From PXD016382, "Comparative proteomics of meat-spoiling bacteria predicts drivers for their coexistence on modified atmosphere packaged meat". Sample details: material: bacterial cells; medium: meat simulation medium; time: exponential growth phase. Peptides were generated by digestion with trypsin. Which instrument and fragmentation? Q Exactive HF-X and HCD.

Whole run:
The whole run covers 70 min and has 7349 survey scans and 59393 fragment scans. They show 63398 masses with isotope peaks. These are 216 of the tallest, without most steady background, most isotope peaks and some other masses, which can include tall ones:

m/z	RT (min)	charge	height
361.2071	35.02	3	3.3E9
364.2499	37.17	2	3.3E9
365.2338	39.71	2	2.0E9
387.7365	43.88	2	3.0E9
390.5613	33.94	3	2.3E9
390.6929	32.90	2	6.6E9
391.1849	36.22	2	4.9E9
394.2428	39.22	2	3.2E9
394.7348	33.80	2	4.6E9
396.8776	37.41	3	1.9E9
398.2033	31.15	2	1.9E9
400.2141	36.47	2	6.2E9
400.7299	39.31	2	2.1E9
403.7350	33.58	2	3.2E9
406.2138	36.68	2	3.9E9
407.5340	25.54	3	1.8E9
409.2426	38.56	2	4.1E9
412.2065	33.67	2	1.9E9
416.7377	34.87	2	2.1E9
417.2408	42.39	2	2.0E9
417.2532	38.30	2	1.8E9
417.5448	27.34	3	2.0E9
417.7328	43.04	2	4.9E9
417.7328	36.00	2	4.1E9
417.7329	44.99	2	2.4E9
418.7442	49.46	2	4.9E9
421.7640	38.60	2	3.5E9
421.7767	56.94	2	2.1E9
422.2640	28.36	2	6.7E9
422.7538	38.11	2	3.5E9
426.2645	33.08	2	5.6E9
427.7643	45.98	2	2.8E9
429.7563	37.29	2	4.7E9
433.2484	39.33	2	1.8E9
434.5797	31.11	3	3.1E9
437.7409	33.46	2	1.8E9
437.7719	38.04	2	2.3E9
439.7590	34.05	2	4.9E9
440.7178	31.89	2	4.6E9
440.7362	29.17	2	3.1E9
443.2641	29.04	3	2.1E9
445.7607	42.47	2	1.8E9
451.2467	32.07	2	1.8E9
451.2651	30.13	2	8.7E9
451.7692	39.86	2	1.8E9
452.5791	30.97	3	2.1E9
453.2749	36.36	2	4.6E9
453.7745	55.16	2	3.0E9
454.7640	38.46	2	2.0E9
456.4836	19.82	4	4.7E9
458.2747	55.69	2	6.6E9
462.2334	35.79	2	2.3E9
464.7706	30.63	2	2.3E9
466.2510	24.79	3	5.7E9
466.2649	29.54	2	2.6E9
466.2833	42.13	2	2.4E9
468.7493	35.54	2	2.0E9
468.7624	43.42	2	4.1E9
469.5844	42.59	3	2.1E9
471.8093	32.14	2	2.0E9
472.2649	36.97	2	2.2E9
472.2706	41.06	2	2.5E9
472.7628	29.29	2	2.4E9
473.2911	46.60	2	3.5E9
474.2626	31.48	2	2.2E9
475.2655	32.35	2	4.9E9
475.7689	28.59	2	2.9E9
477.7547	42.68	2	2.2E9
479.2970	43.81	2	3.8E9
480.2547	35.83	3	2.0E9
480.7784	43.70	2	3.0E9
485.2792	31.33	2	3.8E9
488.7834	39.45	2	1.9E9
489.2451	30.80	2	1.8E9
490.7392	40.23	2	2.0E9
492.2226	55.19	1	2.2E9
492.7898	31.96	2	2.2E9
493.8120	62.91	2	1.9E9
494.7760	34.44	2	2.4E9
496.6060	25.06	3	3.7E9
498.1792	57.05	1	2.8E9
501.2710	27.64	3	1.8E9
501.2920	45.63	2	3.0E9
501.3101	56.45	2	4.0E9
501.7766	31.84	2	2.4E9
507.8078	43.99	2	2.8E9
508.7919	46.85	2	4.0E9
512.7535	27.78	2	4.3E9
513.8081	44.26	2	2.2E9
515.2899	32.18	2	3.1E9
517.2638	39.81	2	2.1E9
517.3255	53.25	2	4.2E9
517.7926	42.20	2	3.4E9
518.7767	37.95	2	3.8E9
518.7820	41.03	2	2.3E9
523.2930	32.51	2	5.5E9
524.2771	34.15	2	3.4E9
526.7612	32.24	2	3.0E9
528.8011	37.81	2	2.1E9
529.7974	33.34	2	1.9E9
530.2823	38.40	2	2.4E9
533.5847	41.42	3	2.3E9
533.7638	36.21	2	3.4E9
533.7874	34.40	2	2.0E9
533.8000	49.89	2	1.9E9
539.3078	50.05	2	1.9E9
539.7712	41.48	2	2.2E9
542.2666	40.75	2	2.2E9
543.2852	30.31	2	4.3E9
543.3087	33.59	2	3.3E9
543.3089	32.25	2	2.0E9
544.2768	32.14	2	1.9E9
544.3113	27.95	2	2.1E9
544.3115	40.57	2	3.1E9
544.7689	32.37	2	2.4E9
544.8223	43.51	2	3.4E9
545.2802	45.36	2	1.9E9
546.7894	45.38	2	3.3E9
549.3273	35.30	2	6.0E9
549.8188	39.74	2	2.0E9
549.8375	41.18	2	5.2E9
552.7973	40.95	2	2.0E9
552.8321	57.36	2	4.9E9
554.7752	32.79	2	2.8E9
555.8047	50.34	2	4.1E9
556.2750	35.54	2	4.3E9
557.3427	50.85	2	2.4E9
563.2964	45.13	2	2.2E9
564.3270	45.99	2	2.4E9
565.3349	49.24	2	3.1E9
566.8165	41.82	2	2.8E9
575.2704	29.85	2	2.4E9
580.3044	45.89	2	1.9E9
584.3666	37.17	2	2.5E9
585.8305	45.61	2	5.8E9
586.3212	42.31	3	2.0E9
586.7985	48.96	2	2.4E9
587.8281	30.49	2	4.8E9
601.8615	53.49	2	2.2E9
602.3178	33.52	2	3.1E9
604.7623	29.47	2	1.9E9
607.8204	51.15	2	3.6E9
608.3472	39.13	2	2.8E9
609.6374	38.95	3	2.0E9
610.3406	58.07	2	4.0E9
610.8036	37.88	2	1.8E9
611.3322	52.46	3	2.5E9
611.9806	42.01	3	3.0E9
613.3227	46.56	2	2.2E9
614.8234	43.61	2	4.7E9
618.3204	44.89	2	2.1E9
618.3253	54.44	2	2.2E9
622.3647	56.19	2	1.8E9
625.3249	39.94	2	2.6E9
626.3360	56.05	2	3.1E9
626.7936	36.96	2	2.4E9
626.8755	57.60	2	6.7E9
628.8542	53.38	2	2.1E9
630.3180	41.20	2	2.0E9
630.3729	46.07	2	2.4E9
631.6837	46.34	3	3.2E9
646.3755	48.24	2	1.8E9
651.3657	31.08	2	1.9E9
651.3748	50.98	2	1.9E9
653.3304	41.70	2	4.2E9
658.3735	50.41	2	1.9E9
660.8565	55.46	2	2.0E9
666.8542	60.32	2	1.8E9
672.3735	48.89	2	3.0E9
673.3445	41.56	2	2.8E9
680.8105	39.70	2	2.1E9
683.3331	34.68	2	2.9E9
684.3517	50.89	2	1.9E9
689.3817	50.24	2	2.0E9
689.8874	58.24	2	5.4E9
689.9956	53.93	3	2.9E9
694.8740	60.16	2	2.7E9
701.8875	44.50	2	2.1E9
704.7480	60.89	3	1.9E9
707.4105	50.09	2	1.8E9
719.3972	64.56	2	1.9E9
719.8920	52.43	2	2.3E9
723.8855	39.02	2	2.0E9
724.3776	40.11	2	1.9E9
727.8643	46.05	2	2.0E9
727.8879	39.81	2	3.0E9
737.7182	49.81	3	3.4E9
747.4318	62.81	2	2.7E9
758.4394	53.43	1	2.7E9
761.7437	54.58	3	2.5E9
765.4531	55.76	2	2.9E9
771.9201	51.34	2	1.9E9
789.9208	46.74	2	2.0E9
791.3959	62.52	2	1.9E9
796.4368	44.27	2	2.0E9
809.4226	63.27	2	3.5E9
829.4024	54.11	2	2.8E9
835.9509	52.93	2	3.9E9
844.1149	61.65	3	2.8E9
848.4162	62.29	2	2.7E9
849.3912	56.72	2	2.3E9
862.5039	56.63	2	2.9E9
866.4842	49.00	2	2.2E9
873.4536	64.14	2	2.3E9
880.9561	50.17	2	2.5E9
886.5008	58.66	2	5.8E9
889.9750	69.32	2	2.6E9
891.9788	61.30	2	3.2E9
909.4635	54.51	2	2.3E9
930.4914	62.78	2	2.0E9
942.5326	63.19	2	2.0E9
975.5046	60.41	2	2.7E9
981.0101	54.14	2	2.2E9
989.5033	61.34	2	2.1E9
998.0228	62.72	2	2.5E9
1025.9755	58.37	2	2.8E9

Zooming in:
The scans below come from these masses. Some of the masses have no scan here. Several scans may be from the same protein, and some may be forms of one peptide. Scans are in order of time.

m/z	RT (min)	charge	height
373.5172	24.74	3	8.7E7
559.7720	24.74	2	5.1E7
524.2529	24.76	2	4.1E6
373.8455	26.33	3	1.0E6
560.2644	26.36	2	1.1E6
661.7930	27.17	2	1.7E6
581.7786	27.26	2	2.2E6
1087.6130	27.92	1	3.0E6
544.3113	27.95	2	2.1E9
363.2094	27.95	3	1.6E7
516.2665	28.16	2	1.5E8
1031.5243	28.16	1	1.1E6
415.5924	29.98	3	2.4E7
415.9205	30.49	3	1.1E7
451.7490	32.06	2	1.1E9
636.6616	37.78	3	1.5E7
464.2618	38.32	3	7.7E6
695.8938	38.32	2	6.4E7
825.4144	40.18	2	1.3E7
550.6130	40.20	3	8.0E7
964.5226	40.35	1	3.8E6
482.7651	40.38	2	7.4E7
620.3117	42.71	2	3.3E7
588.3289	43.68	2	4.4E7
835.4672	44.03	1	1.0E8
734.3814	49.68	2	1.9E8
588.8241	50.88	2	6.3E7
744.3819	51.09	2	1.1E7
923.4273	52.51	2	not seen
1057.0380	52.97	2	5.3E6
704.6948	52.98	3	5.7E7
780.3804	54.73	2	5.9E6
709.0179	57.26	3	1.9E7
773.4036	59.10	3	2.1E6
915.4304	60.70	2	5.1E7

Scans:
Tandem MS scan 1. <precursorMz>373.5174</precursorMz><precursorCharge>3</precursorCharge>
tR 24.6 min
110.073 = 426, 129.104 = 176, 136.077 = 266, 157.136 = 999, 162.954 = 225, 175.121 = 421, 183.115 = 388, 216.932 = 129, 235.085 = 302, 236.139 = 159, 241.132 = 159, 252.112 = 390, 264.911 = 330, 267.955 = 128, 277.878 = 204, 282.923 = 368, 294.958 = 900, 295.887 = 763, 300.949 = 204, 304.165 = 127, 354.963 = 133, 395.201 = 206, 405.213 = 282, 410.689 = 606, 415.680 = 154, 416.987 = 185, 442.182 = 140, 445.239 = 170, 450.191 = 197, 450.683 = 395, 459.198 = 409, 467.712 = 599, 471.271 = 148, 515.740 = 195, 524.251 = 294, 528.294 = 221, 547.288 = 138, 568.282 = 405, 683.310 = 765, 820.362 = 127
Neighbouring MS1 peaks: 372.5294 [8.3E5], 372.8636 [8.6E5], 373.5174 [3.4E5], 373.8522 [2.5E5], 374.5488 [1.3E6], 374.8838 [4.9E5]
Annotated peaks:
y1+ +R	175.121
y2+ +E	304.165
y3+ +T	405.213
y4+ +Y	568.282
y5+ +D	683.310
y6+ +H	820.362
y6++	410.689
y7++ +N	467.712
y8++ +L	524.251
y7-NH3++	459.198
y8-NH3++	515.740
a2+	157.136
int(NH)	252.112
Imm-H	110.073
Imm-Y	136.077
Top candidate: ALNHDYTER
Estimated confidence: near certain
Protein: HD domain-containing protein (C122C_0969, A0A9Q3SXH7)

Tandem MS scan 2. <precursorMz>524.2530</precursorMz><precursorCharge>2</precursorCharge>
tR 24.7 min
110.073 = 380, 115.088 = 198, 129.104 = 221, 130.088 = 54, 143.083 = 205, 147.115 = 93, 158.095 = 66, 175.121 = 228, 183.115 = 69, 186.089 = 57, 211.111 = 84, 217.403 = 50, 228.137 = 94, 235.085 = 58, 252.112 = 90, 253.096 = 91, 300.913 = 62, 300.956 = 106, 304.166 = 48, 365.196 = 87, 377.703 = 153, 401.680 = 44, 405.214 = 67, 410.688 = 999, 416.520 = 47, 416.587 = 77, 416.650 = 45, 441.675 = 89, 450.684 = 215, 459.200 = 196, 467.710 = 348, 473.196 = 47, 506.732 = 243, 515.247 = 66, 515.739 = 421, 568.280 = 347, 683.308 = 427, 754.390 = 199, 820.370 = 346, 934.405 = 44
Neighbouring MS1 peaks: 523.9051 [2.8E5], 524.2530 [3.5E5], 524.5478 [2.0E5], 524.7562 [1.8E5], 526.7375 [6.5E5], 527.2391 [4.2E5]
Against scan 1, the neutral mass is about 71.04 Da lighter. The two peak together, so the shorter may have broken off the longer in the ion source. Recurring here: that scan's y1+, y2+, y3+, y4+, y5+, y6+, y6++ and y7++.
Annotated peaks:
y1+ +R	175.121
y2+ +E	304.166
y3+ +T	405.214
y4+ +Y	568.280
y5+ +D	683.308
y6+ +H	820.370
y6++	410.688
y7+ +N	934.405
y7++	467.710
b2+ +LN	228.137
b3+ +H	365.196
y1-NH3+	158.095
y6-H2O++	401.680
y7-NH3++	459.200
b2-NH3+	211.111
p-H2O++	515.247
p-NH3++	515.739
int(NH)	252.112
int(HD)	253.096
Imm-H	110.073
Top candidate: LNHDYTER
Estimated confidence: near certain
Protein: HD domain-containing protein (C122C_0969, A0A9Q3SXH7)

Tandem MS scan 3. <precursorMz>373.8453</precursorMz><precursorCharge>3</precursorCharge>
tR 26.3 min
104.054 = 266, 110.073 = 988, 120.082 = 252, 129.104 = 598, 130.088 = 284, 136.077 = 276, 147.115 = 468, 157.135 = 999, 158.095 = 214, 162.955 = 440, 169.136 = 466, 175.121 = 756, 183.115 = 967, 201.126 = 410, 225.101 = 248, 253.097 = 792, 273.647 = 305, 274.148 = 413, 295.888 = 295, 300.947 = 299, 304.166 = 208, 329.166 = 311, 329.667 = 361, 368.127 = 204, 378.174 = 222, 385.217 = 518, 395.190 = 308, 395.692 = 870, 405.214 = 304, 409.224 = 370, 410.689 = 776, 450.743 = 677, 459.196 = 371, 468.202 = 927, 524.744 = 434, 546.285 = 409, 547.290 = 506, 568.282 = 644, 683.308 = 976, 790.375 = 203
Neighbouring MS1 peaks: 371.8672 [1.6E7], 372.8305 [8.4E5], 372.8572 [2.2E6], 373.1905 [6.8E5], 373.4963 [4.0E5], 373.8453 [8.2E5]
Against scan 1, the neutral mass is about 0.98 Da heavier. The peaks in common include scan 1's y1+, y2+, y3+, y4+, y5+ and y6++. Moved by the same mass, divided by the ion's charge: scan 1's y7++ to 468.202, y8++ to 524.744.
Annotated peaks:
y1+ +R	175.121
y2+ +E	304.166
y3+ +T	405.214
y4+ +Y	568.282
y5+ +D	683.308
y6++ +H	410.689
y7++ +N(deam)	468.202
y8++ +L	524.744
y1-NH3+	158.095
y7-H2O++	459.196
a2+	157.135
int(N(deam)H-CO)	225.101
int(N(deam)H)	253.097
int(N(deam)HD)	368.127
Imm-H	110.073
Imm-Y	136.077
Top candidate: ALN(deam)HDYTER
Estimated confidence: near certain
Protein: HD domain-containing protein (C122C_0969, A0A9Q3SXH7)

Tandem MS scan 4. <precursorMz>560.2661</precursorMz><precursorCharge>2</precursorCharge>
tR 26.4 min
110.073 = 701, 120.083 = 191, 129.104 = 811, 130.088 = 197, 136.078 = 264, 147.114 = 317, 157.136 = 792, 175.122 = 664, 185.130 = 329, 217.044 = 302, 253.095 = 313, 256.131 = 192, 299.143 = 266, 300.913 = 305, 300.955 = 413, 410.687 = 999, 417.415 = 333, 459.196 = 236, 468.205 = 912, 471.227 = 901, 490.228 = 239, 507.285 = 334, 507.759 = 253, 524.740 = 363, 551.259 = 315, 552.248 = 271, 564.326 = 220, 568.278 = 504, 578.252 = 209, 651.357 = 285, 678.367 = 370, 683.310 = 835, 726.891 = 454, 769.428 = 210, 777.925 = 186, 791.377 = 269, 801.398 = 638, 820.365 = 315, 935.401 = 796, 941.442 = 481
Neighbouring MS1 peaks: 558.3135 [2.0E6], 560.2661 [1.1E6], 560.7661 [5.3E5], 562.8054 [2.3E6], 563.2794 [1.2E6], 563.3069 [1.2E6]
Same neutral mass as scan 3, at another charge and at about the same time. Shared peaks include that scan's y1+, y4+, y5+, y6++, y7++ and y8++.
Annotated peaks:
y1+ +R	175.122
y4+ +YTE	568.278
y5+ +D	683.310
y6+ +H	820.365
y6++	410.687
y7+ +N(deam)	935.401
y7++	468.205
y8++ +L	524.740
b2+ +AL	185.130
b5+ +N(deam)HD	552.248
y7-H2O++	459.196
a2+	157.136
p-H2O++	551.259
int(N(deam)H)	253.095
Imm-H	110.073
Imm-Y	136.078
Top candidate: ALN(deam)HDYTER
Estimated confidence: near certain
Protein: HD domain-containing protein (C122C_0969, A0A9Q3SXH7)

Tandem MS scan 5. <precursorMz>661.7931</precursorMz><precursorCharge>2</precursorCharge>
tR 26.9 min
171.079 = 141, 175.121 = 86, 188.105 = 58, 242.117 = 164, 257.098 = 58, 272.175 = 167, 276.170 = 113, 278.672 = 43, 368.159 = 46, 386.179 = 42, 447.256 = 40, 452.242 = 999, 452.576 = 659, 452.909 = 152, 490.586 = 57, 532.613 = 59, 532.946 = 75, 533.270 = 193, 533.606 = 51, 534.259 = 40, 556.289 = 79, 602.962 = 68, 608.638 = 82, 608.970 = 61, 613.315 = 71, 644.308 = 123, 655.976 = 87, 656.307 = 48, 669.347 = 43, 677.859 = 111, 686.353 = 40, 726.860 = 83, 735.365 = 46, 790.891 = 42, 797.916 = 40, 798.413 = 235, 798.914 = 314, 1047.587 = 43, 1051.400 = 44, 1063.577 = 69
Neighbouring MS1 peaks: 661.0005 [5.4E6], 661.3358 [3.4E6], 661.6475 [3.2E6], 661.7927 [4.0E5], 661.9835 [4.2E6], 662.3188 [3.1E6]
Annotated peaks: nothing assigned
Top candidate: not identified

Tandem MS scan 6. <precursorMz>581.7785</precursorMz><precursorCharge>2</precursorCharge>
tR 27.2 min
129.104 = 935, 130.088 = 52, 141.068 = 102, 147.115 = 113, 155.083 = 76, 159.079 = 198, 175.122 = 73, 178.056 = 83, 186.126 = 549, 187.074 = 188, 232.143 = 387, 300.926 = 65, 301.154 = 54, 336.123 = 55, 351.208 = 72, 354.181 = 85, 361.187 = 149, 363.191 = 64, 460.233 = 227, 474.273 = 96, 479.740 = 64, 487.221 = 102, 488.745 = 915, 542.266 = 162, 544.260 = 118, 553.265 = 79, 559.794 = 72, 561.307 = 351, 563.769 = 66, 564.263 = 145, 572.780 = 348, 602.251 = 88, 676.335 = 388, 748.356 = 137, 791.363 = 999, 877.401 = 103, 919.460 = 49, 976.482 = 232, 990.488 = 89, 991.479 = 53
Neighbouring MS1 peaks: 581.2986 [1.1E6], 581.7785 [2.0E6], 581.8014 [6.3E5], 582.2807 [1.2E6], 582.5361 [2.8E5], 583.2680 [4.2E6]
Annotated peaks:
y1+ +R	175.122
y2+ +G	232.143
y3+ +E	361.187
y4+ +I	474.273
y5+ +S	561.307
y6+ +D	676.335
y7+ +D	791.363
y8+ +K	919.460
y8++	460.233
y9+ +G	976.482
y9++	488.745
y10++ +E	553.265
b2+ +GE	187.074
b5+ +GKD	487.221
b6+ +D	602.251
y9-H2O++	479.740
y10-H2O++	544.260
b4-H2O+	354.181
a2+	159.079
int(GK)	186.126
int(GKD)	301.154
Top candidate: GEGKDDSIEGR
Estimated confidence: near certain
Protein: HD domain-containing protein (C122C_0969, A0A9Q3SXH7)

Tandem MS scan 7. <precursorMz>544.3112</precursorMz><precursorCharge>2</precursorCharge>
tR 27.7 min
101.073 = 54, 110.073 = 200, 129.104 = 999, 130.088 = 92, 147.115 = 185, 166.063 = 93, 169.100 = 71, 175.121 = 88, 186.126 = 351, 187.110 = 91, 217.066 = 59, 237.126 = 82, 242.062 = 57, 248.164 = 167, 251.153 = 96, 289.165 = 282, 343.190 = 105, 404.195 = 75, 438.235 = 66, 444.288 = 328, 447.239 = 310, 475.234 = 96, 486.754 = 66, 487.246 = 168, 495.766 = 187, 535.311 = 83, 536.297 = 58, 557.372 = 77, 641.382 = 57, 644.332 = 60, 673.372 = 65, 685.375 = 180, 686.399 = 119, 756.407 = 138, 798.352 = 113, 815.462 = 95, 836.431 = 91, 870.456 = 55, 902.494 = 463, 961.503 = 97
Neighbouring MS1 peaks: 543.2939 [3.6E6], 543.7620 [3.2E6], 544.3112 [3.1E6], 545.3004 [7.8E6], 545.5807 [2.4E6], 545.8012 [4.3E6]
Annotated peaks:
y1+ +K	147.115
y2+ +T	248.164
y4+ +PV	444.288
y5+ +L	557.372
y7+ +EE	815.462
y8+ +S	902.494
b2+ +GK	186.126
b6+	644.332
y1-H2O+	129.104
y1-NH3+	130.088
b2-NH3+	169.100
Top candidate: GKSEELPVTK
Estimated confidence: near certain
Protein: Uncharacterized protein (C122C_1563, A0A9Q3SWZ5)

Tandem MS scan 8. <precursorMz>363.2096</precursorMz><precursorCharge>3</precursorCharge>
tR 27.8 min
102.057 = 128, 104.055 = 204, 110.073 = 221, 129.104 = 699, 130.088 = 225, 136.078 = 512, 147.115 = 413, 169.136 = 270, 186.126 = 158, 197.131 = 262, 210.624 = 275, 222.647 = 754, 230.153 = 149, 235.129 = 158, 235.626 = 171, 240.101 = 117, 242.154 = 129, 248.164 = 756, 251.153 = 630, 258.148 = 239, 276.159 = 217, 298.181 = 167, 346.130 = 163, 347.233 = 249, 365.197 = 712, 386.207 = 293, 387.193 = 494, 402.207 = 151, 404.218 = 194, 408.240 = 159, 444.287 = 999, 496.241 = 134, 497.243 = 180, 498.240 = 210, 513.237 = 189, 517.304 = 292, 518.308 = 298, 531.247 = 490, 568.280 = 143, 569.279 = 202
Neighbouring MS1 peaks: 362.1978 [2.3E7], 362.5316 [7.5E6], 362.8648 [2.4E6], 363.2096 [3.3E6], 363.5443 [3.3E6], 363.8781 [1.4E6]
Same neutral mass as scan 7, in a different charge state and at about the same time. The peaks in common include scan 7's b2+, y1+, y2+ and y4+.
Annotated peaks:
y1+ +K	147.115
y2+ +T	248.164
y3+ +V	347.233
y4+ +P	444.287
y4++	222.647
b2+ +GK	186.126
b4+ +SE	402.207
b5+ +E	531.247
y1-H2O+	129.104
y1-NH3+	130.088
y2-H2O+	230.153
b5-H2O+	513.237
int(PVT)	298.181
int(SEE)	346.130
Imm-E	102.057
Top candidate: GKSEELPVTK
Estimated confidence: near certain
Protein: Uncharacterized protein (C122C_1563, A0A9Q3SWZ5)

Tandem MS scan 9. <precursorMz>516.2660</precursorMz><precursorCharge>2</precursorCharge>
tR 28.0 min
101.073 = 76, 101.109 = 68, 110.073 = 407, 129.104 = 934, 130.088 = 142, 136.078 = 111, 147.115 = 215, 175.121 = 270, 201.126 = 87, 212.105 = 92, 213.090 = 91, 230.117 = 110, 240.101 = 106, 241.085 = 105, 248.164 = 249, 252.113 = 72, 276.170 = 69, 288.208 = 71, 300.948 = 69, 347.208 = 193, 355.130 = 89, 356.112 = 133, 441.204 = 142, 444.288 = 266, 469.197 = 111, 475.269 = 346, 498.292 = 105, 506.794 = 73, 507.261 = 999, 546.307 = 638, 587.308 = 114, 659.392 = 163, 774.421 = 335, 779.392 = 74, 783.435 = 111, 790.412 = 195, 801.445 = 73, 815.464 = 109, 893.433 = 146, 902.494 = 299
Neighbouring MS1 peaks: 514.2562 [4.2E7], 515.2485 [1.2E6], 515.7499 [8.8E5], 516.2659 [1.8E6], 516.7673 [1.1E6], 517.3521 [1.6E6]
Annotated peaks:
y1+ +R	175.121
y2+ +T	276.170
y3+ +A	347.208
y4+ +Q	475.269
y5+ +A	546.307
y6+ +L	659.392
y7+ +D	774.421
b2-H2O+	240.101
b2-NH3+	241.085
b3-H2O+	355.130
b3-NH3+	356.112
b4-NH3+	469.197
a1+	101.073
a2+	230.117
p-H2O++	507.261
Top candidate: QEDLAQATR
Estimated confidence: near certain
Protein: Divalent metal cation transporter MntH (mntH, A0A9Q3XUJ1)

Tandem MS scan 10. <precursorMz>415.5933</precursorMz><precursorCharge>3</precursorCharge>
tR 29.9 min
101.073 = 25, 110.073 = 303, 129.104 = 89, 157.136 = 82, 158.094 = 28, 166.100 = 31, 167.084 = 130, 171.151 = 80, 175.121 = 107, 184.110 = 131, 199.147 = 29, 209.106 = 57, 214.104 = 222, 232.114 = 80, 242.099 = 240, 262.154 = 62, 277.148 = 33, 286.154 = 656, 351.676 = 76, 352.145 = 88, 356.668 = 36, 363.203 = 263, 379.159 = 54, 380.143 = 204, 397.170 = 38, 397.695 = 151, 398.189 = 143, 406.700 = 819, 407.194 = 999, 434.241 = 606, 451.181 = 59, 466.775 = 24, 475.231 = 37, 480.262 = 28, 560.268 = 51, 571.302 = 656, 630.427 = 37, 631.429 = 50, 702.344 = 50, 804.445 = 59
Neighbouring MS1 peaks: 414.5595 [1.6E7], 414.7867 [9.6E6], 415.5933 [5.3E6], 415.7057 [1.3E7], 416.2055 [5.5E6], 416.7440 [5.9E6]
Annotated peaks:
y1+ +R	175.121
y4+ +SFA	480.262
y7+ +PLN	804.445
y8++ +K	466.775
y1-NH3+	158.094
y4-NH3++	232.114
a2+	157.136
Top candidate: ALKKPLNSFAR
Estimated confidence: very likely
Protein: Uncharacterized protein (C122C_1563, A0A9Q3SWZ5)

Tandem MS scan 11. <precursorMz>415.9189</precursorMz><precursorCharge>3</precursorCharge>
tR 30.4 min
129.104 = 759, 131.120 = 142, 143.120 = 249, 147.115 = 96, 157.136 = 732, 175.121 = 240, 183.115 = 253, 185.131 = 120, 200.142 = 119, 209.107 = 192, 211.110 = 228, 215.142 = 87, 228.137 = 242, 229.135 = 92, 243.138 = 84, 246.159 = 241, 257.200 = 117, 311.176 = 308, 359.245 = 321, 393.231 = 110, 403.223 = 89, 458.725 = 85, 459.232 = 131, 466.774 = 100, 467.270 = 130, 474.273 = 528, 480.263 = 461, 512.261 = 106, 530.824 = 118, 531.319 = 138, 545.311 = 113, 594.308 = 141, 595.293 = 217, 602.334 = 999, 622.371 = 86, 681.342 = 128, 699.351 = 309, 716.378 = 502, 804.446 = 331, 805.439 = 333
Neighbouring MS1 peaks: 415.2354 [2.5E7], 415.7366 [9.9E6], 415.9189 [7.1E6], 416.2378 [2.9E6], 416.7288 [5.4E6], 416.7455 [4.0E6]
Relative to scan 10, this peptide measures about 0.98 Da heavier. The peaks in common include scan 10's y1+ and y4+. Moved by the same mass, divided by the ion's charge: scan 10's y7+ to 805.439, y8++ to 467.270.
Annotated peaks:
y1+ +R	175.121
y2+ +A	246.159
y3+ +F	393.231
y4+ +S	480.263
y5+ +N(deam)	595.293
y7+ +PL	805.439
y7++	403.223
y8++ +K	467.270
y9++ +K	531.319
b2+ +AL	185.131
y2-NH3+	229.135
a2+	157.136
Top candidate: ALKKPLN(deam)SFAR
Estimated confidence: very likely
Protein: Uncharacterized protein (C122C_1563, A0A9Q3SWZ5)

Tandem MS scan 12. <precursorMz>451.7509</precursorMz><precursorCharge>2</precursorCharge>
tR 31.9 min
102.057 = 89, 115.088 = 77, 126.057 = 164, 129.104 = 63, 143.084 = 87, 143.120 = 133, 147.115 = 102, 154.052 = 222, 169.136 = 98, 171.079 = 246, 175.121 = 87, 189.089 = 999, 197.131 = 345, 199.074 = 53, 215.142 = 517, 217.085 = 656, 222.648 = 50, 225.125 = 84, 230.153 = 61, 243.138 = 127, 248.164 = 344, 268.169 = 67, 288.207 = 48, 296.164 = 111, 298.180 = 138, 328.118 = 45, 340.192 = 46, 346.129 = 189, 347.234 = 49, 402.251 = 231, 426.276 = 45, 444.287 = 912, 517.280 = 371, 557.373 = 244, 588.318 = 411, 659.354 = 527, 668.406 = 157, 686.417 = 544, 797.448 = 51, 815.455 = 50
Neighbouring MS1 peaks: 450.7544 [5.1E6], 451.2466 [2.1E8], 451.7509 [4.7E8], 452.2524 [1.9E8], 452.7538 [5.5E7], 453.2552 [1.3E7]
Relative to scan 8, the neutral mass is about 185.12 Da lighter. Shared peaks include scan 8's y1+, y2+, y3+, y4+ and y4++. Shifted by that mass: that scan's b4+ to 217.085 (b2+ here), b5+ to 346.129 (b3+ here).
Annotated peaks:
y1+ +K	147.115
y2+ +T	248.164
y3+ +V	347.234
y4+ +P	444.287
y4++	222.648
y5+ +L	557.373
y6+ +E	686.417
y7+ +E	815.455
b2+ +SE	217.085
b3+ +E	346.129
y1-H2O+	129.104
y2-H2O+	230.153
y4-H2O+	426.276
y6-H2O+	668.406
y7-H2O+	797.448
b2-H2O+	199.074
b3-H2O+	328.118
a2+	189.089
int(PV-CO)	169.136
int(PV)	197.131
int(EL-CO)	215.142
int(EL-H2O)	225.125
int(EL)	243.138
int(PVT)	298.180
int(ELP)	340.192
Imm-E	102.057
Top candidate: SEELPVTK
Estimated confidence: near certain
Protein: Uncharacterized protein (C122C_1563, A0A9Q3SWZ5)

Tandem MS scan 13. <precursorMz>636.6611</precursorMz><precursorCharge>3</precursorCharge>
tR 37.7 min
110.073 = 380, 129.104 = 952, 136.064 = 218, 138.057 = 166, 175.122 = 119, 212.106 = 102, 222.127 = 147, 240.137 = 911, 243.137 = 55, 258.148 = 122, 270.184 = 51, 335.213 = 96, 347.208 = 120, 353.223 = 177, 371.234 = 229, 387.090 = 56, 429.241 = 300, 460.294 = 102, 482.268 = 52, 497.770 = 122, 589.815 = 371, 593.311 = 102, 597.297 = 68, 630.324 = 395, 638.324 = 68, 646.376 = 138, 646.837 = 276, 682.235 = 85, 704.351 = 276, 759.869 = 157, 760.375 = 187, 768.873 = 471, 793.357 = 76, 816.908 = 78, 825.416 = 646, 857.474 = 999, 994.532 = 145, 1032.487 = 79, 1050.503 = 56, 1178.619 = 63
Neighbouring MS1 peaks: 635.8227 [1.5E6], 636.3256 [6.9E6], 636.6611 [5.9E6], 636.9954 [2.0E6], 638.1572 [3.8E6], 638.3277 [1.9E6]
Annotated peaks:
y1+ +R	175.122
y3+ +AT	347.208
y4+ +L	460.294
y5+ +W	646.376
y7+ +PN	857.474
y7++	429.241
y8+ +H	994.532
y8++	497.770
y10+ +PS	1178.619
y10++	589.815
y11++ +N	646.837
y12++ +D	704.351
y13++ +E	768.873
y14++ +I	825.416
y15+++ +K	593.311
b2+ +EK	258.148
b3+ +I	371.234
b9+	1050.503
y11-NH3++	638.324
y13-H2O++	759.869
y14-NH3++	816.908
b2-H2O+	240.137
b3-H2O+	353.223
b4-H2O+	482.268
b5-H2O+	597.297
b9-H2O+	1032.487
p-H2O+++	630.324
int(NP)	212.106
int(IE)	243.137
Imm-H	110.073
y13-H2O++ isotope	760.375
Top candidate: EKIEDNPSHPNWLATR picked at isotope +1
Estimated confidence: near certain
Protein: Transcriptional regulatory protein WalR (C122C_1571, A0A9Q3XTF1)

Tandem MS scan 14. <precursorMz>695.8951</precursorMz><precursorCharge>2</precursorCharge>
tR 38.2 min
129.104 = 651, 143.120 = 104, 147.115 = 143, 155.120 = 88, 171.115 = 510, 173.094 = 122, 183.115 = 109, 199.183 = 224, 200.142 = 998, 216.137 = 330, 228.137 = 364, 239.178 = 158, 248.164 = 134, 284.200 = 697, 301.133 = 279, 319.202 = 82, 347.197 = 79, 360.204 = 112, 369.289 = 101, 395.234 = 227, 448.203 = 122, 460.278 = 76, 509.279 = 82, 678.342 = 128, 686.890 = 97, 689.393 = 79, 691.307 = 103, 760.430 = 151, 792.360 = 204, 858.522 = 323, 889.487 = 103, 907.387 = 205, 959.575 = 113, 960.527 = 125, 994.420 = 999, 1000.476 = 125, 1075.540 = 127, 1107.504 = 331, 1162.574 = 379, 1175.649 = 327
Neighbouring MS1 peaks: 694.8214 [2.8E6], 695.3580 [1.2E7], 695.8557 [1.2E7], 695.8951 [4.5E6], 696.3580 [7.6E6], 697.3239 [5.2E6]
Annotated peaks:
y1+ +K	147.115
y3+ +TA	319.202
y8+	858.522
y9+ +T	959.575
y11+ +SE	1175.649
b2+ +SK	216.137
y1-H2O+	129.104
y2-H2O+	200.142
p-H2O++	686.890
Top candidate: SKSETPVIMVTAK
Estimated confidence: very likely
Protein: Transcriptional regulatory protein WalR (C122C_1571, A0A9Q3XTF1)
Further peaks fit a co-eluting peptide: NLSDAEATQLAEK/2 at m/z 695.36, with b2+ 228.137, y3+ 347.197, y6+ 689.393, y7+ 760.430, y10+ 1075.540, y11+ 1162.574

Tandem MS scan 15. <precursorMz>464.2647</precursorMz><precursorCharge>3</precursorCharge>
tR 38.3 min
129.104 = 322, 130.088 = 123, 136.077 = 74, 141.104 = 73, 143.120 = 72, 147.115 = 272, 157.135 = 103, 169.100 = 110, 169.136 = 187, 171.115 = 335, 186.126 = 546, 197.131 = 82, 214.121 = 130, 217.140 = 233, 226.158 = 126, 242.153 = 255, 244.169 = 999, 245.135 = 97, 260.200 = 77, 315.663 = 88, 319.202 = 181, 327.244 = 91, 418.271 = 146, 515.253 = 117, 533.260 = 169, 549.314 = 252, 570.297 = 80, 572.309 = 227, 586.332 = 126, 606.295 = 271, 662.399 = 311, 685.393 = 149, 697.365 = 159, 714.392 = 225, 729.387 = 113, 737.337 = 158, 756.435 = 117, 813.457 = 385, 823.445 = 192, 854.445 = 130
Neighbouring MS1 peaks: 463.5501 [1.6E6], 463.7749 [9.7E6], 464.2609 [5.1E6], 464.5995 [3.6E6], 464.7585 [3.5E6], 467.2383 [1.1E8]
Annotated peaks:
y1+ +K	147.115
y3+ +TA	319.202
y4+ +V	418.271
y5+ +M	549.314
y6+ +I	662.399
b5+	533.260
b6++ +P	315.663
b7+ +V	729.387
y1-H2O+	129.104
y1-NH3+	130.088
b5-H2O+	515.253
Top candidate: SKSETPVIMVTAK
Estimated confidence: near certain
Protein: Transcriptional regulatory protein WalR (C122C_1571, A0A9Q3XTF1)
Further peaks fit a co-eluting peptide: LGAINVDPK/2 at m/z 463.77, with b2+ 171.115, b3+ 242.153, y2+ 244.169, y5+ 572.309, y6+ 685.393, y7+ 756.435, y8+ 813.457

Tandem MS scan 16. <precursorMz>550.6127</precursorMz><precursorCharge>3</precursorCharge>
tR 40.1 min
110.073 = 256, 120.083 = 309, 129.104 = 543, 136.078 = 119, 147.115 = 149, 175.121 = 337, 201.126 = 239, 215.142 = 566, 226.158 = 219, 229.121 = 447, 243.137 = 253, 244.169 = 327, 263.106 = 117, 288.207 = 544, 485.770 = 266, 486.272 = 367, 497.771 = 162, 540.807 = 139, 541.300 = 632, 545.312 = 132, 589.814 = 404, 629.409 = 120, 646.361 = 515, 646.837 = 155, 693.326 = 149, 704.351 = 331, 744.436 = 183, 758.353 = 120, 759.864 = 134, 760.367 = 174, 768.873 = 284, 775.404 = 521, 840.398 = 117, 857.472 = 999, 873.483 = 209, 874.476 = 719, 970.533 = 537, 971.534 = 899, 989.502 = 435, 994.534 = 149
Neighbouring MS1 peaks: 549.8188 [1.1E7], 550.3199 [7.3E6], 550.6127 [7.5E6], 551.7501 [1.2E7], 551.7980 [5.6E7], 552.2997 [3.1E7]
Annotated peaks:
y1+ +R	175.121
y7+	857.472
y8+ +H	994.534
y8++	497.771
y10++ +PS	589.814
y11++ +N	646.837
y12++ +D	704.351
y13++ +E	768.873
b2+ +IE	243.137
y13-H2O++	759.864
y13-NH3++	760.367
a2+	215.142
Imm-H	110.073
Top candidate: IEDNPSHPNWLATR
Estimated confidence: near certain
Protein: Transcriptional regulatory protein WalR (C122C_1571, A0A9Q3XTF1)
Further peaks fit a co-eluting peptide: KPEDVLEIR/2 at m/z 549.82, with b2+ 226.158, y2+ 288.207, y5+ 629.409, y6+ 744.436, y7+ 873.483, y8+ 970.533

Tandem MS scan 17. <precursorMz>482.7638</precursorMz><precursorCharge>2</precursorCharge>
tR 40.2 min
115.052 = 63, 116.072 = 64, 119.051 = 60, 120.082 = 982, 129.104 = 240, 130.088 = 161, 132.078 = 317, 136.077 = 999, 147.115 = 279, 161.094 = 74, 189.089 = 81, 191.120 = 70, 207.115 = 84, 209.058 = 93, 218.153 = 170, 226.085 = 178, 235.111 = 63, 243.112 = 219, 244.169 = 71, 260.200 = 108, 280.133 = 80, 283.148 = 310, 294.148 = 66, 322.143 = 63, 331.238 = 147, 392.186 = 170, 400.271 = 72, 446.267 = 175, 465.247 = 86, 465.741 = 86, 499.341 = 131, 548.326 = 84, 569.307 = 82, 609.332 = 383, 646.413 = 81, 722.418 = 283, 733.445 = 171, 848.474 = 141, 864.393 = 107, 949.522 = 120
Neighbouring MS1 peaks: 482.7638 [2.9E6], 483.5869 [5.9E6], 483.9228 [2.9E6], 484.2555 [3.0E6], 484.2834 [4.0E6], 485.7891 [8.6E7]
Annotated peaks:
y1+ +K	147.115
y2+ +A	218.153
y3+ +L	331.238
y4+ +D	446.267
y5+ +Y	609.332
y6+ +L	722.418
b2+ +NQ	243.112
y1-H2O+	129.104
y1-NH3+	130.088
b2-NH3+	226.085
int(LYD)	392.186
Imm-Y	136.077
Top candidate: NQLYDLAK
Estimated confidence: near certain
Protein: HD domain-containing protein (C122C_0969, A0A9Q3SXH7)
Further peaks fit a co-eluting peptide: YFSTTDSFVRPK/3 at m/z 483.25, with y2+ 244.169, y3+ 400.271, y4+ 499.341, y5+ 646.413, y6+ 733.445, y7+ 848.474, y8+ 949.522

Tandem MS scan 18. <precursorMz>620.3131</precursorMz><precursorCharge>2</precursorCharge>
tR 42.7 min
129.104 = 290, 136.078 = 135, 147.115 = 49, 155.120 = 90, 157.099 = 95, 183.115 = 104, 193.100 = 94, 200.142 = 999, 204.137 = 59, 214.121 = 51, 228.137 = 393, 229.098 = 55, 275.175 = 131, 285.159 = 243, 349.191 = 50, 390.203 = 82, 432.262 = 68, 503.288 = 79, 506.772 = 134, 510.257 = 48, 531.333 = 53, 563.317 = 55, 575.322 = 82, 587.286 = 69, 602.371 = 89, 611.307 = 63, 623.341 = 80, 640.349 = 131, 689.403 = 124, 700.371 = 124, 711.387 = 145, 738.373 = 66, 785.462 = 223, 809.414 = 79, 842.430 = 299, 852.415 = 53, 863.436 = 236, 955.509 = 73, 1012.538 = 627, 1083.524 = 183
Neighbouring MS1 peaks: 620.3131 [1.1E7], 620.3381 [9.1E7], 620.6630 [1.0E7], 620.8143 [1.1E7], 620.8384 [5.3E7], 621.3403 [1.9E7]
Annotated peaks:
y5+	587.286
y6+ +L	700.371
y7+ +Y	863.436
y9+ +GY	1083.524
b2+ +GV	157.099
b3+ +G	214.121
a2+	129.104
p-H2O++	611.307
Imm-Y	136.078
Top candidate: GVGYYLRPDAE
Estimated confidence: near certain
Protein: Transcriptional regulatory protein WalR (C122C_1571, A0A9Q3XTF1)
Further peaks fit a co-eluting peptide: NIGIMAHIDAGK/2 at m/z 620.34, with y1+ 147.115, y2+ 204.137, b2+ 228.137, y3+ 275.175, b3+ 285.159, y4+ 390.203, y5+ 503.288, y6+ 640.349, y7+ 711.387, y8+ 842.430, y9+ 955.509, y10+ 1012.538

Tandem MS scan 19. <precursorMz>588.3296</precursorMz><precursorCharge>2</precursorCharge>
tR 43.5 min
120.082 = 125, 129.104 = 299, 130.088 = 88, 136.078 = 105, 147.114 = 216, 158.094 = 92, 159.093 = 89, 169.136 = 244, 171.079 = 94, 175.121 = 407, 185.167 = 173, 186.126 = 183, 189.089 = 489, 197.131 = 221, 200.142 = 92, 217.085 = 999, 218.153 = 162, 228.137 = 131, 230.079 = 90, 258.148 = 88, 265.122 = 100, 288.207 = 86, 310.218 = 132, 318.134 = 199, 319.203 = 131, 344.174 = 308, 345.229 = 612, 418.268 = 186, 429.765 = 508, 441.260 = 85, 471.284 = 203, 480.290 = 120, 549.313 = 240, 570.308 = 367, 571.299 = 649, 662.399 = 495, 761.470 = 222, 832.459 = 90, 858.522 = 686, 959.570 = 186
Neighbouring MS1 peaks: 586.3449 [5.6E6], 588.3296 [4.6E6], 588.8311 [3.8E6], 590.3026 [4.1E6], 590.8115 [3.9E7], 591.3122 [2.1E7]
Relative to scan 15, the neutral mass is about 215.13 Da lighter. Shared peaks include scan 15's y1+, y3+, y4+, y5+ and y6+. Shifted by that mass: that scan's b5+ to 318.134 (b3+ here).
Annotated peaks:
y1+ +K	147.114
y2+ +A	218.153
y3+ +T	319.203
y4+ +V	418.268
y5+ +M	549.313
y6+ +I	662.399
y7+ +V	761.470
y8+ +P	858.522
y8++	429.765
y9+ +T	959.570
y9++	480.290
b2+ +SE	217.085
b3+ +T	318.134
y1-H2O+	129.104
y1-NH3+	130.088
y2-H2O+	200.142
y9-H2O++	471.284
a2+	189.089
int(PV-CO)	169.136
int(PV)	197.131
int(PVI)	310.218
int(PVIM)	441.260
Top candidate: SETPVIMVTAK
Estimated confidence: near certain
Protein: Transcriptional regulatory protein WalR (C122C_1571, A0A9Q3XTF1)

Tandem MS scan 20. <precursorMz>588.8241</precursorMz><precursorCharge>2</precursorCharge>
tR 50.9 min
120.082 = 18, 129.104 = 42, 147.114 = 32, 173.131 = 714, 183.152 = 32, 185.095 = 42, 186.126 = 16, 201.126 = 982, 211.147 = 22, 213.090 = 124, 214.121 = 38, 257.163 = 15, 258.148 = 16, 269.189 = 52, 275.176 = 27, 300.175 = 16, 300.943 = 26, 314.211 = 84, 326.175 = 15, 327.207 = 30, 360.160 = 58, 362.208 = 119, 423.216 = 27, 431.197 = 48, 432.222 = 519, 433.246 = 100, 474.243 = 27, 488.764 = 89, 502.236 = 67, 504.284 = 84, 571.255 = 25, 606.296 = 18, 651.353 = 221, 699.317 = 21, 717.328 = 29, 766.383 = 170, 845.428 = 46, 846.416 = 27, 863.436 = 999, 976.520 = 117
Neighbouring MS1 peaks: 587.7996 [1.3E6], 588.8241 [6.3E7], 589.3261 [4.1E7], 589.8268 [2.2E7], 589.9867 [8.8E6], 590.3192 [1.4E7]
Annotated peaks:
y1+ +K	147.114
y2+ +Q	275.176
y3+ +S	362.208
y4+ +A	433.246
y5+ +A	504.284
y6+ +F	651.353
y7+ +D	766.383
y8+ +P	863.436
y8++	432.222
y9+ +L	976.520
y9++	488.764
b2+ +SL	201.126
b3+ +L	314.211
y1-H2O+	129.104
y2-H2O+	257.163
y2-NH3+	258.148
y8-H2O+	845.428
y8-NH3+	846.416
y8-H2O++	423.216
a2+	173.131
int(LP-CO)	183.152
int(PD-CO)	185.095
int(LP)	211.147
int(PD)	213.090
int(LPD)	326.175
int(PDF)	360.160
int(PDFA)	431.197
int(PDFAA)	502.236
Imm-F	120.082
Top candidate: SLLPDFAASQK
Estimated confidence: near certain
Protein: HD domain-containing protein (C122C_0969, A0A9Q3SXH7)

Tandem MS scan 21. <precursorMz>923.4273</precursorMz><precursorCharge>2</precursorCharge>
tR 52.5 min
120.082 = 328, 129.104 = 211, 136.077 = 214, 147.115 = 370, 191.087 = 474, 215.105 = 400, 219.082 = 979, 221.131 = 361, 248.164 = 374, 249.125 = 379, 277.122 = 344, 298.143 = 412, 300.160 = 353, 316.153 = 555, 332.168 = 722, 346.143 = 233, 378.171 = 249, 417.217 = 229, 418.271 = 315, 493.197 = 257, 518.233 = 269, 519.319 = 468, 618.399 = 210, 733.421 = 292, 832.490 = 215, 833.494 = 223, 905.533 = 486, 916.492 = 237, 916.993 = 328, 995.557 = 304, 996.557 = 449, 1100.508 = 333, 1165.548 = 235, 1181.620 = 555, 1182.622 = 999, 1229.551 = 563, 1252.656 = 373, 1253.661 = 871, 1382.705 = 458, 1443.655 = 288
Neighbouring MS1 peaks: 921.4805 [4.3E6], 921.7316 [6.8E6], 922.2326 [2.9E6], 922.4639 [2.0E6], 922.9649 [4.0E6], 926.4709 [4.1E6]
Annotated peaks:
y1+ +K	147.115
y9+	1100.508
y10+ +E	1229.551
y12+ +DV	1443.655
b2+ +SM	219.082
b3+ +L	332.168
b5+ +AD	518.233
y1-H2O+	129.104
y10-CH4SO+	1165.548
a2+	191.087
int(LAD)	300.160
Imm-F	120.082
Top candidate: SMLADVEDSM(ox)TENFIK
Estimated confidence: very likely
Protein: HD domain-containing protein (C122C_0969, A0A9Q3SXH7)

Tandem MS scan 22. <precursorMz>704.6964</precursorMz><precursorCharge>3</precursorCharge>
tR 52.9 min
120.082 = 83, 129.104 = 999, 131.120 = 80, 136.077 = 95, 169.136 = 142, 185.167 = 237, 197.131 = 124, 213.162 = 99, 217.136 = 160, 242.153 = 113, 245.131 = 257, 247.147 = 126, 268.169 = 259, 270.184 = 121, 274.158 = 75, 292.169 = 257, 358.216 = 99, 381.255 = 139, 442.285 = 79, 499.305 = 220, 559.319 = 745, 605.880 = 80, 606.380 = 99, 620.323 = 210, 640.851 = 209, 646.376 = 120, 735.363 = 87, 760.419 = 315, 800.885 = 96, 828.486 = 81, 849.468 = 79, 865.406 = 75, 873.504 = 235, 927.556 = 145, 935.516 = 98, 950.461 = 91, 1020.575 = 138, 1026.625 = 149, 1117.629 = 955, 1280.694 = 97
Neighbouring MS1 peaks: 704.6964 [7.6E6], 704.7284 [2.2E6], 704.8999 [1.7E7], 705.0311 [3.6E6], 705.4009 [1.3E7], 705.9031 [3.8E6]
Annotated peaks:
y5+	620.323
y7+ +TK	849.468
y13++	735.363
y14++ +M	800.885
y15++ +E	865.406
y17++ +GL	950.461
b2+ +VL	213.162
b3+ +G	270.184
a2+	185.167
Imm-F	120.082
Imm-Y	136.077
Top candidate: VLGLEMGADDYVTKPFSNR
Estimated confidence: very likely
Protein: Transcriptional regulatory protein WalR (C122C_1571, A0A9Q3XTF1)
Further peaks fit a co-eluting peptide: KYPFINFPLNR/2 at m/z 704.90, with b2+ 292.169, y4+ 499.305, y5+ 646.376, y6+ 760.419, y7+ 873.504, y8+ 1020.575, y9+ 1117.629, y10+ 1280.694

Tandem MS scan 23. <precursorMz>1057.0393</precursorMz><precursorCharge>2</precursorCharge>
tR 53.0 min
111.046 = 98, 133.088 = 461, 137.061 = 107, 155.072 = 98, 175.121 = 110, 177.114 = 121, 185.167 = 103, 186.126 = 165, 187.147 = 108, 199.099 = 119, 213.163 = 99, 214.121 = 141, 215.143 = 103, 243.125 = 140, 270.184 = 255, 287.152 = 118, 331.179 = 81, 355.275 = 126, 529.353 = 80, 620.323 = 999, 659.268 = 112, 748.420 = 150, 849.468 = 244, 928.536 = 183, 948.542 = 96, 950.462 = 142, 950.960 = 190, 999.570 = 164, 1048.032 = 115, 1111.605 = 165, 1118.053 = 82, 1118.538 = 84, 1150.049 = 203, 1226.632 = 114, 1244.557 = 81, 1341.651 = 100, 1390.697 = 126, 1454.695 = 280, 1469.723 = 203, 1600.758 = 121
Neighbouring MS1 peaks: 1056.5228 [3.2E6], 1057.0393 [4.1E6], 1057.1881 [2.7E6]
Annotated peaks:
y1+ +R	175.121
y5+	620.323
y6+ +K	748.420
y7+ +T	849.468
y8+ +V	948.542
y9+ +Y	1111.605
y10+ +D	1226.632
y11+ +D	1341.651
y13+ +GA	1469.723
y14+ +M	1600.758
y17++ +GLE	950.462
b2+ +VL	213.163
b3+ +G	270.184
a2+	185.167
p-NH3++	1048.032
y17++ isotope	950.960
Top candidate: VLGLEMGADDYVTKPFSNR picked at isotope +1
Estimated confidence: near certain
Protein: Transcriptional regulatory protein WalR (C122C_1571, A0A9Q3XTF1)

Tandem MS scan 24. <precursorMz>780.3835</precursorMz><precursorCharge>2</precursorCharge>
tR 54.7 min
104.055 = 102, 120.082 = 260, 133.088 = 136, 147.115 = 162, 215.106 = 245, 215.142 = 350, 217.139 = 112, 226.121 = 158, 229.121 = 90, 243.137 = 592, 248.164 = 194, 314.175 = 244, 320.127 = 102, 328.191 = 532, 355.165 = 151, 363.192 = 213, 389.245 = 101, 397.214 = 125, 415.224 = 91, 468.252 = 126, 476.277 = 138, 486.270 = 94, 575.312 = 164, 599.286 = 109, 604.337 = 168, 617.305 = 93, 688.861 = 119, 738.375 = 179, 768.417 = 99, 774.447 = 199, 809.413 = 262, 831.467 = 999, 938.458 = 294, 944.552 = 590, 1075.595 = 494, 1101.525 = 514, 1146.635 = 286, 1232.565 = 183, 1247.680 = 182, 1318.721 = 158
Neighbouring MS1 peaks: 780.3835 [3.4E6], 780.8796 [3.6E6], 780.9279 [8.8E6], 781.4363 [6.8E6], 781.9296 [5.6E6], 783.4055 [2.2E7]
Annotated peaks:
y1+ +K	147.115
y3+ +LE	389.245
y5+ +GE	575.312
y6+ +Y	738.375
y7+ +A	809.413
y8+ +E	938.458
y9+ +Y	1101.525
y10+ +M	1232.565
b2+ +VD	215.106
b3+ +L	328.191
Imm-M	104.055
Top candidate: VDLMYEAYGELEK
Estimated confidence: very likely
Protein: HD domain-containing protein (C122C_0969, A0A9Q3SXH7)
Further peaks fit a co-eluting peptide: LEATAMLGGIQIDTK/2 at m/z 780.93, with b2+ 243.137, y2+ 248.164, b3+ 314.175, y3+ 363.192, b4+ 415.224, y4+ 476.277, y5+ 604.337, b6+ 617.305, y7+ 774.447, y8+ 831.467, y9+ 944.552, y10+ 1075.595, y11+ 1146.635, y12+ 1247.680, y13+ 1318.721

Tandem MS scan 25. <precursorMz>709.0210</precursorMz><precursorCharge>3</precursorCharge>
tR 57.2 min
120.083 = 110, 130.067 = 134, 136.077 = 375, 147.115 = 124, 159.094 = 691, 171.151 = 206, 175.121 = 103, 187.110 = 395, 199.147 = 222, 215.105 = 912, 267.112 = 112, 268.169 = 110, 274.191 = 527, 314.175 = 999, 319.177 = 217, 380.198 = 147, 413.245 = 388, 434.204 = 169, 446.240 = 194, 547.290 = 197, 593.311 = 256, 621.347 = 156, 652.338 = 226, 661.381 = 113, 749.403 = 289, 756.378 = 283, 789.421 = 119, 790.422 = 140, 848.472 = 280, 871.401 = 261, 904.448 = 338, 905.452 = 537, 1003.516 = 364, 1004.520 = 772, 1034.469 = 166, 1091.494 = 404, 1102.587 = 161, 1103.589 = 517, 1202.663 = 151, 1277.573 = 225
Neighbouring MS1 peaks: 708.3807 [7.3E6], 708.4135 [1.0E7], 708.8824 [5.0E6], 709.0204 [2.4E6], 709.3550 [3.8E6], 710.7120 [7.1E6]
Annotated peaks:
y1+ +R	175.121
y2+ +V	274.191
y4+ +GD	446.240
y5+ +F	593.311
y6+ +Y	756.378
y7+ +D	871.401
y8+ +Y	1034.469
y9+ +G	1091.494
y10+ +W	1277.573
b2+ +EH	267.112
b3+ +L	380.198
b5+ +LQ	621.347
b6+ +Q	749.403
b7+ +V	848.472
Imm-F	120.083
Imm-Y	136.077
Imm-W	159.094
Top candidate: EHLLQQVWGYDYFGDVR
Estimated confidence: near certain
Protein: Transcriptional regulatory protein WalR (C122C_1571, A0A9Q3XTF1)
Further peaks fit a co-eluting peptide: DVVVVDEIIDSGR/2 at m/z 708.38, with b2+ 215.105, b3+ 314.175, y3+ 319.177, b4+ 413.245, y4+ 434.204, y5+ 547.290, y7+ 789.421, y8+ 904.448, y9+ 1003.516, y10+ 1102.587

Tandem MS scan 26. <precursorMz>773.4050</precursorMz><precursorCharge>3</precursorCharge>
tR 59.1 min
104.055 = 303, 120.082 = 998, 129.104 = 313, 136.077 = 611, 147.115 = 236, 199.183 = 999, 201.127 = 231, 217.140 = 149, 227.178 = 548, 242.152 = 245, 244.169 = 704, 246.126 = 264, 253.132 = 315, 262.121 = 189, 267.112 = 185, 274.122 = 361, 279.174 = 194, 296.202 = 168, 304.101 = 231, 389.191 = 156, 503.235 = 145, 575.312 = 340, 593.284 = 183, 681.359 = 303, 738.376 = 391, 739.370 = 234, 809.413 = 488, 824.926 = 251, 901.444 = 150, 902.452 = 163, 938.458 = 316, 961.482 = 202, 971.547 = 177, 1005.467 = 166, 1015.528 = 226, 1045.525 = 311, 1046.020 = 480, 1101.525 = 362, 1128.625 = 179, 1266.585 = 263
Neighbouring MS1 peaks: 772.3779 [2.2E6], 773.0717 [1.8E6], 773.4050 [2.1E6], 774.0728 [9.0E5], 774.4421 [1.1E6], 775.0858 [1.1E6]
Annotated peaks:
y1+ +K	147.115
y5+	575.312
y6+ +Y	738.376
y7+ +A	809.413
y8+ +E	938.458
y9+ +Y	1101.525
y18++	1045.525
b2+ +IL	227.178
b9+	971.547
y1-H2O+	129.104
b3-H2O+	296.202
b12-NH3++	681.359
a2+	199.183
int(LS)	201.127
Imm-M	104.055
Imm-Y	136.077
y18++ isotope	1046.020
Top candidate: ILSISDKVDLMYEAYGELEK picked at isotope +2
Estimated confidence: very likely
Protein: HD domain-containing protein (C122C_0969, A0A9Q3SXH7)

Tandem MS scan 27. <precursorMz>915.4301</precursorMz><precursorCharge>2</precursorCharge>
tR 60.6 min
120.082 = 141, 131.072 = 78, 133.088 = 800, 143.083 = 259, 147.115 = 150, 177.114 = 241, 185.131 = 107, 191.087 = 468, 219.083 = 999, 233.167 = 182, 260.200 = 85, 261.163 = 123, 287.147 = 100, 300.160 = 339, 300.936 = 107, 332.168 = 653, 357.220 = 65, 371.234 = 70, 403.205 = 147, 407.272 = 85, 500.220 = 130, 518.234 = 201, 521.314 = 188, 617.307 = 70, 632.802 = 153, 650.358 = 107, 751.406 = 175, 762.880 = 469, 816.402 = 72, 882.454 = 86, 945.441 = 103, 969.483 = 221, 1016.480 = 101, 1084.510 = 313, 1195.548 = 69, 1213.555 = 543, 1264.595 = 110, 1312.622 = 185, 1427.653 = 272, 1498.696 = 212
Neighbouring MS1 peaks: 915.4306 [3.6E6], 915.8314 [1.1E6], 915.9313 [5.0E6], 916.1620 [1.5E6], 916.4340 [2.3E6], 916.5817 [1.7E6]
Relative to scan 21, the neutral mass is about 15.99 Da lighter. The peaks in common include that scan's b2+, b3+, b5+ and y1+. Moved by the same mass: that scan's y9+ to 1084.510, y10+ to 1213.555, y12+ to 1427.653.
Annotated peaks:
y1+ +K	147.115
y2+ +I	260.200
y3+ +F	407.272
y4+ +N	521.314
y5+ +E	650.358
y6+ +T	751.406
y7+ +M	882.454
y8+ +S	969.483
y9+ +D	1084.510
y10+ +E	1213.555
y11+ +V	1312.622
y12+ +D	1427.653
y13+ +A	1498.696
b2+ +SM	219.083
b3+ +L	332.168
b4+ +A	403.205
b5+ +D	518.234
b6+ +V	617.307
y10-H2O+	1195.548
b5-H2O+	500.220
a2+	191.087
int(LA)	185.131
int(FI-CO)	233.167
int(FI)	261.163
int(LAD)	300.160
Imm-F	120.082
Top candidate: SMLADVEDSMTENFIK
Estimated confidence: near certain
Protein: HD domain-containing protein (C122C_0969, A0A9Q3SXH7)

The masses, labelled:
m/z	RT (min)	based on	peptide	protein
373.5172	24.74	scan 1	ALNHDYTER	HD domain-containing protein (A0A9Q3SXH7)
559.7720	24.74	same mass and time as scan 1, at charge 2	ALNHDYTER	HD domain-containing protein (A0A9Q3SXH7)
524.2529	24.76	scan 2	LNHDYTER	HD domain-containing protein (A0A9Q3SXH7)
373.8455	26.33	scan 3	ALN(deam)HDYTER	HD domain-containing protein (A0A9Q3SXH7)
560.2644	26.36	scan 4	ALN(deam)HDYTER	HD domain-containing protein (A0A9Q3SXH7)
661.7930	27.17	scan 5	unassigned	-
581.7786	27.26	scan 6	GEGKDDSIEGR	HD domain-containing protein (A0A9Q3SXH7)
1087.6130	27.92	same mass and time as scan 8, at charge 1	GKSEELPVTK	Uncharacterized protein (A0A9Q3SWZ5)
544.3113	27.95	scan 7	GKSEELPVTK	Uncharacterized protein (A0A9Q3SWZ5)
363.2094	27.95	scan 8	GKSEELPVTK	Uncharacterized protein (A0A9Q3SWZ5)
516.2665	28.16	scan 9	QEDLAQATR	mntH
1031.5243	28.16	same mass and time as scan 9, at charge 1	QEDLAQATR	mntH
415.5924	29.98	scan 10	ALKKPLNSFAR	Uncharacterized protein (A0A9Q3SWZ5)
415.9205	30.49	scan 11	ALKKPLN(deam)SFAR	Uncharacterized protein (A0A9Q3SWZ5)
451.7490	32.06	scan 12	SEELPVTK	Uncharacterized protein (A0A9Q3SWZ5)
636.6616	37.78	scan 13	EKIEDNPSHPNWLATR picked at isotope +1	Transcriptional regulatory protein WalR (A0A9Q3XTF1)
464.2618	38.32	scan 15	SKSETPVIMVTAK	Transcriptional regulatory protein WalR (A0A9Q3XTF1)
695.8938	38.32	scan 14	SKSETPVIMVTAK	Transcriptional regulatory protein WalR (A0A9Q3XTF1)
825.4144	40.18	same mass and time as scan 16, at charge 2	IEDNPSHPNWLATR	Transcriptional regulatory protein WalR (A0A9Q3XTF1)
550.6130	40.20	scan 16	IEDNPSHPNWLATR	Transcriptional regulatory protein WalR (A0A9Q3XTF1)
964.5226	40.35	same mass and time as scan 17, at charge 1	NQLYDLAK	HD domain-containing protein (A0A9Q3SXH7)
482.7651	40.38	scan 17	NQLYDLAK	HD domain-containing protein (A0A9Q3SXH7)
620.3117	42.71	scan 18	GVGYYLRPDAE	Transcriptional regulatory protein WalR (A0A9Q3XTF1)
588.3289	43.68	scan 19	SETPVIMVTAK	Transcriptional regulatory protein WalR (A0A9Q3XTF1)
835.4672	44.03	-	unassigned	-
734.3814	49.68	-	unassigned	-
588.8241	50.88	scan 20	SLLPDFAASQK	HD domain-containing protein (A0A9Q3SXH7)
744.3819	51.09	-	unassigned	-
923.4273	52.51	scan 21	SMLADVEDSM(ox)TENFIK	HD domain-containing protein (A0A9Q3SXH7)
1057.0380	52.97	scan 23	VLGLEMGADDYVTKPFSNR picked at isotope +1	Transcriptional regulatory protein WalR (A0A9Q3XTF1)
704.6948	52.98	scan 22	VLGLEMGADDYVTKPFSNR	Transcriptional regulatory protein WalR (A0A9Q3XTF1)
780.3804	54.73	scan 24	VDLMYEAYGELEK	HD domain-containing protein (A0A9Q3SXH7)
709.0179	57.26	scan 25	EHLLQQVWGYDYFGDVR	Transcriptional regulatory protein WalR (A0A9Q3XTF1)
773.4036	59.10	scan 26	ILSISDKVDLMYEAYGELEK picked at isotope +2	HD domain-containing protein (A0A9Q3SXH7)
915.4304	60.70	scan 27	SMLADVEDSMTENFIK	HD domain-containing protein (A0A9Q3SXH7)

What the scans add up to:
- Scans 1, 2, 3, 4, 6, 17, 20, 21, 24, 26 and 27: 8 peptides of HD domain-containing protein (C122C_0969, A0A9Q3SXH7). These scans cover residues 64-72, 90-105, 121-151 and 198-216 of its 216 residues.
- Scans 7, 8, 10, 11 and 12: 3 peptides of Uncharacterized protein (C122C_1563, A0A9Q3SWZ5). These scans cover residues 2-12 and 38-47 of its 47 residues.
- Scans 13, 14, 15, 16, 18, 19, 22, 23 and 25: 7 peptides of Transcriptional regulatory protein WalR (C122C_1571, A0A9Q3XTF1). These scans cover residues 69-81, 88-106, 181-197, 208-223 and 225-235 of its 235 residues.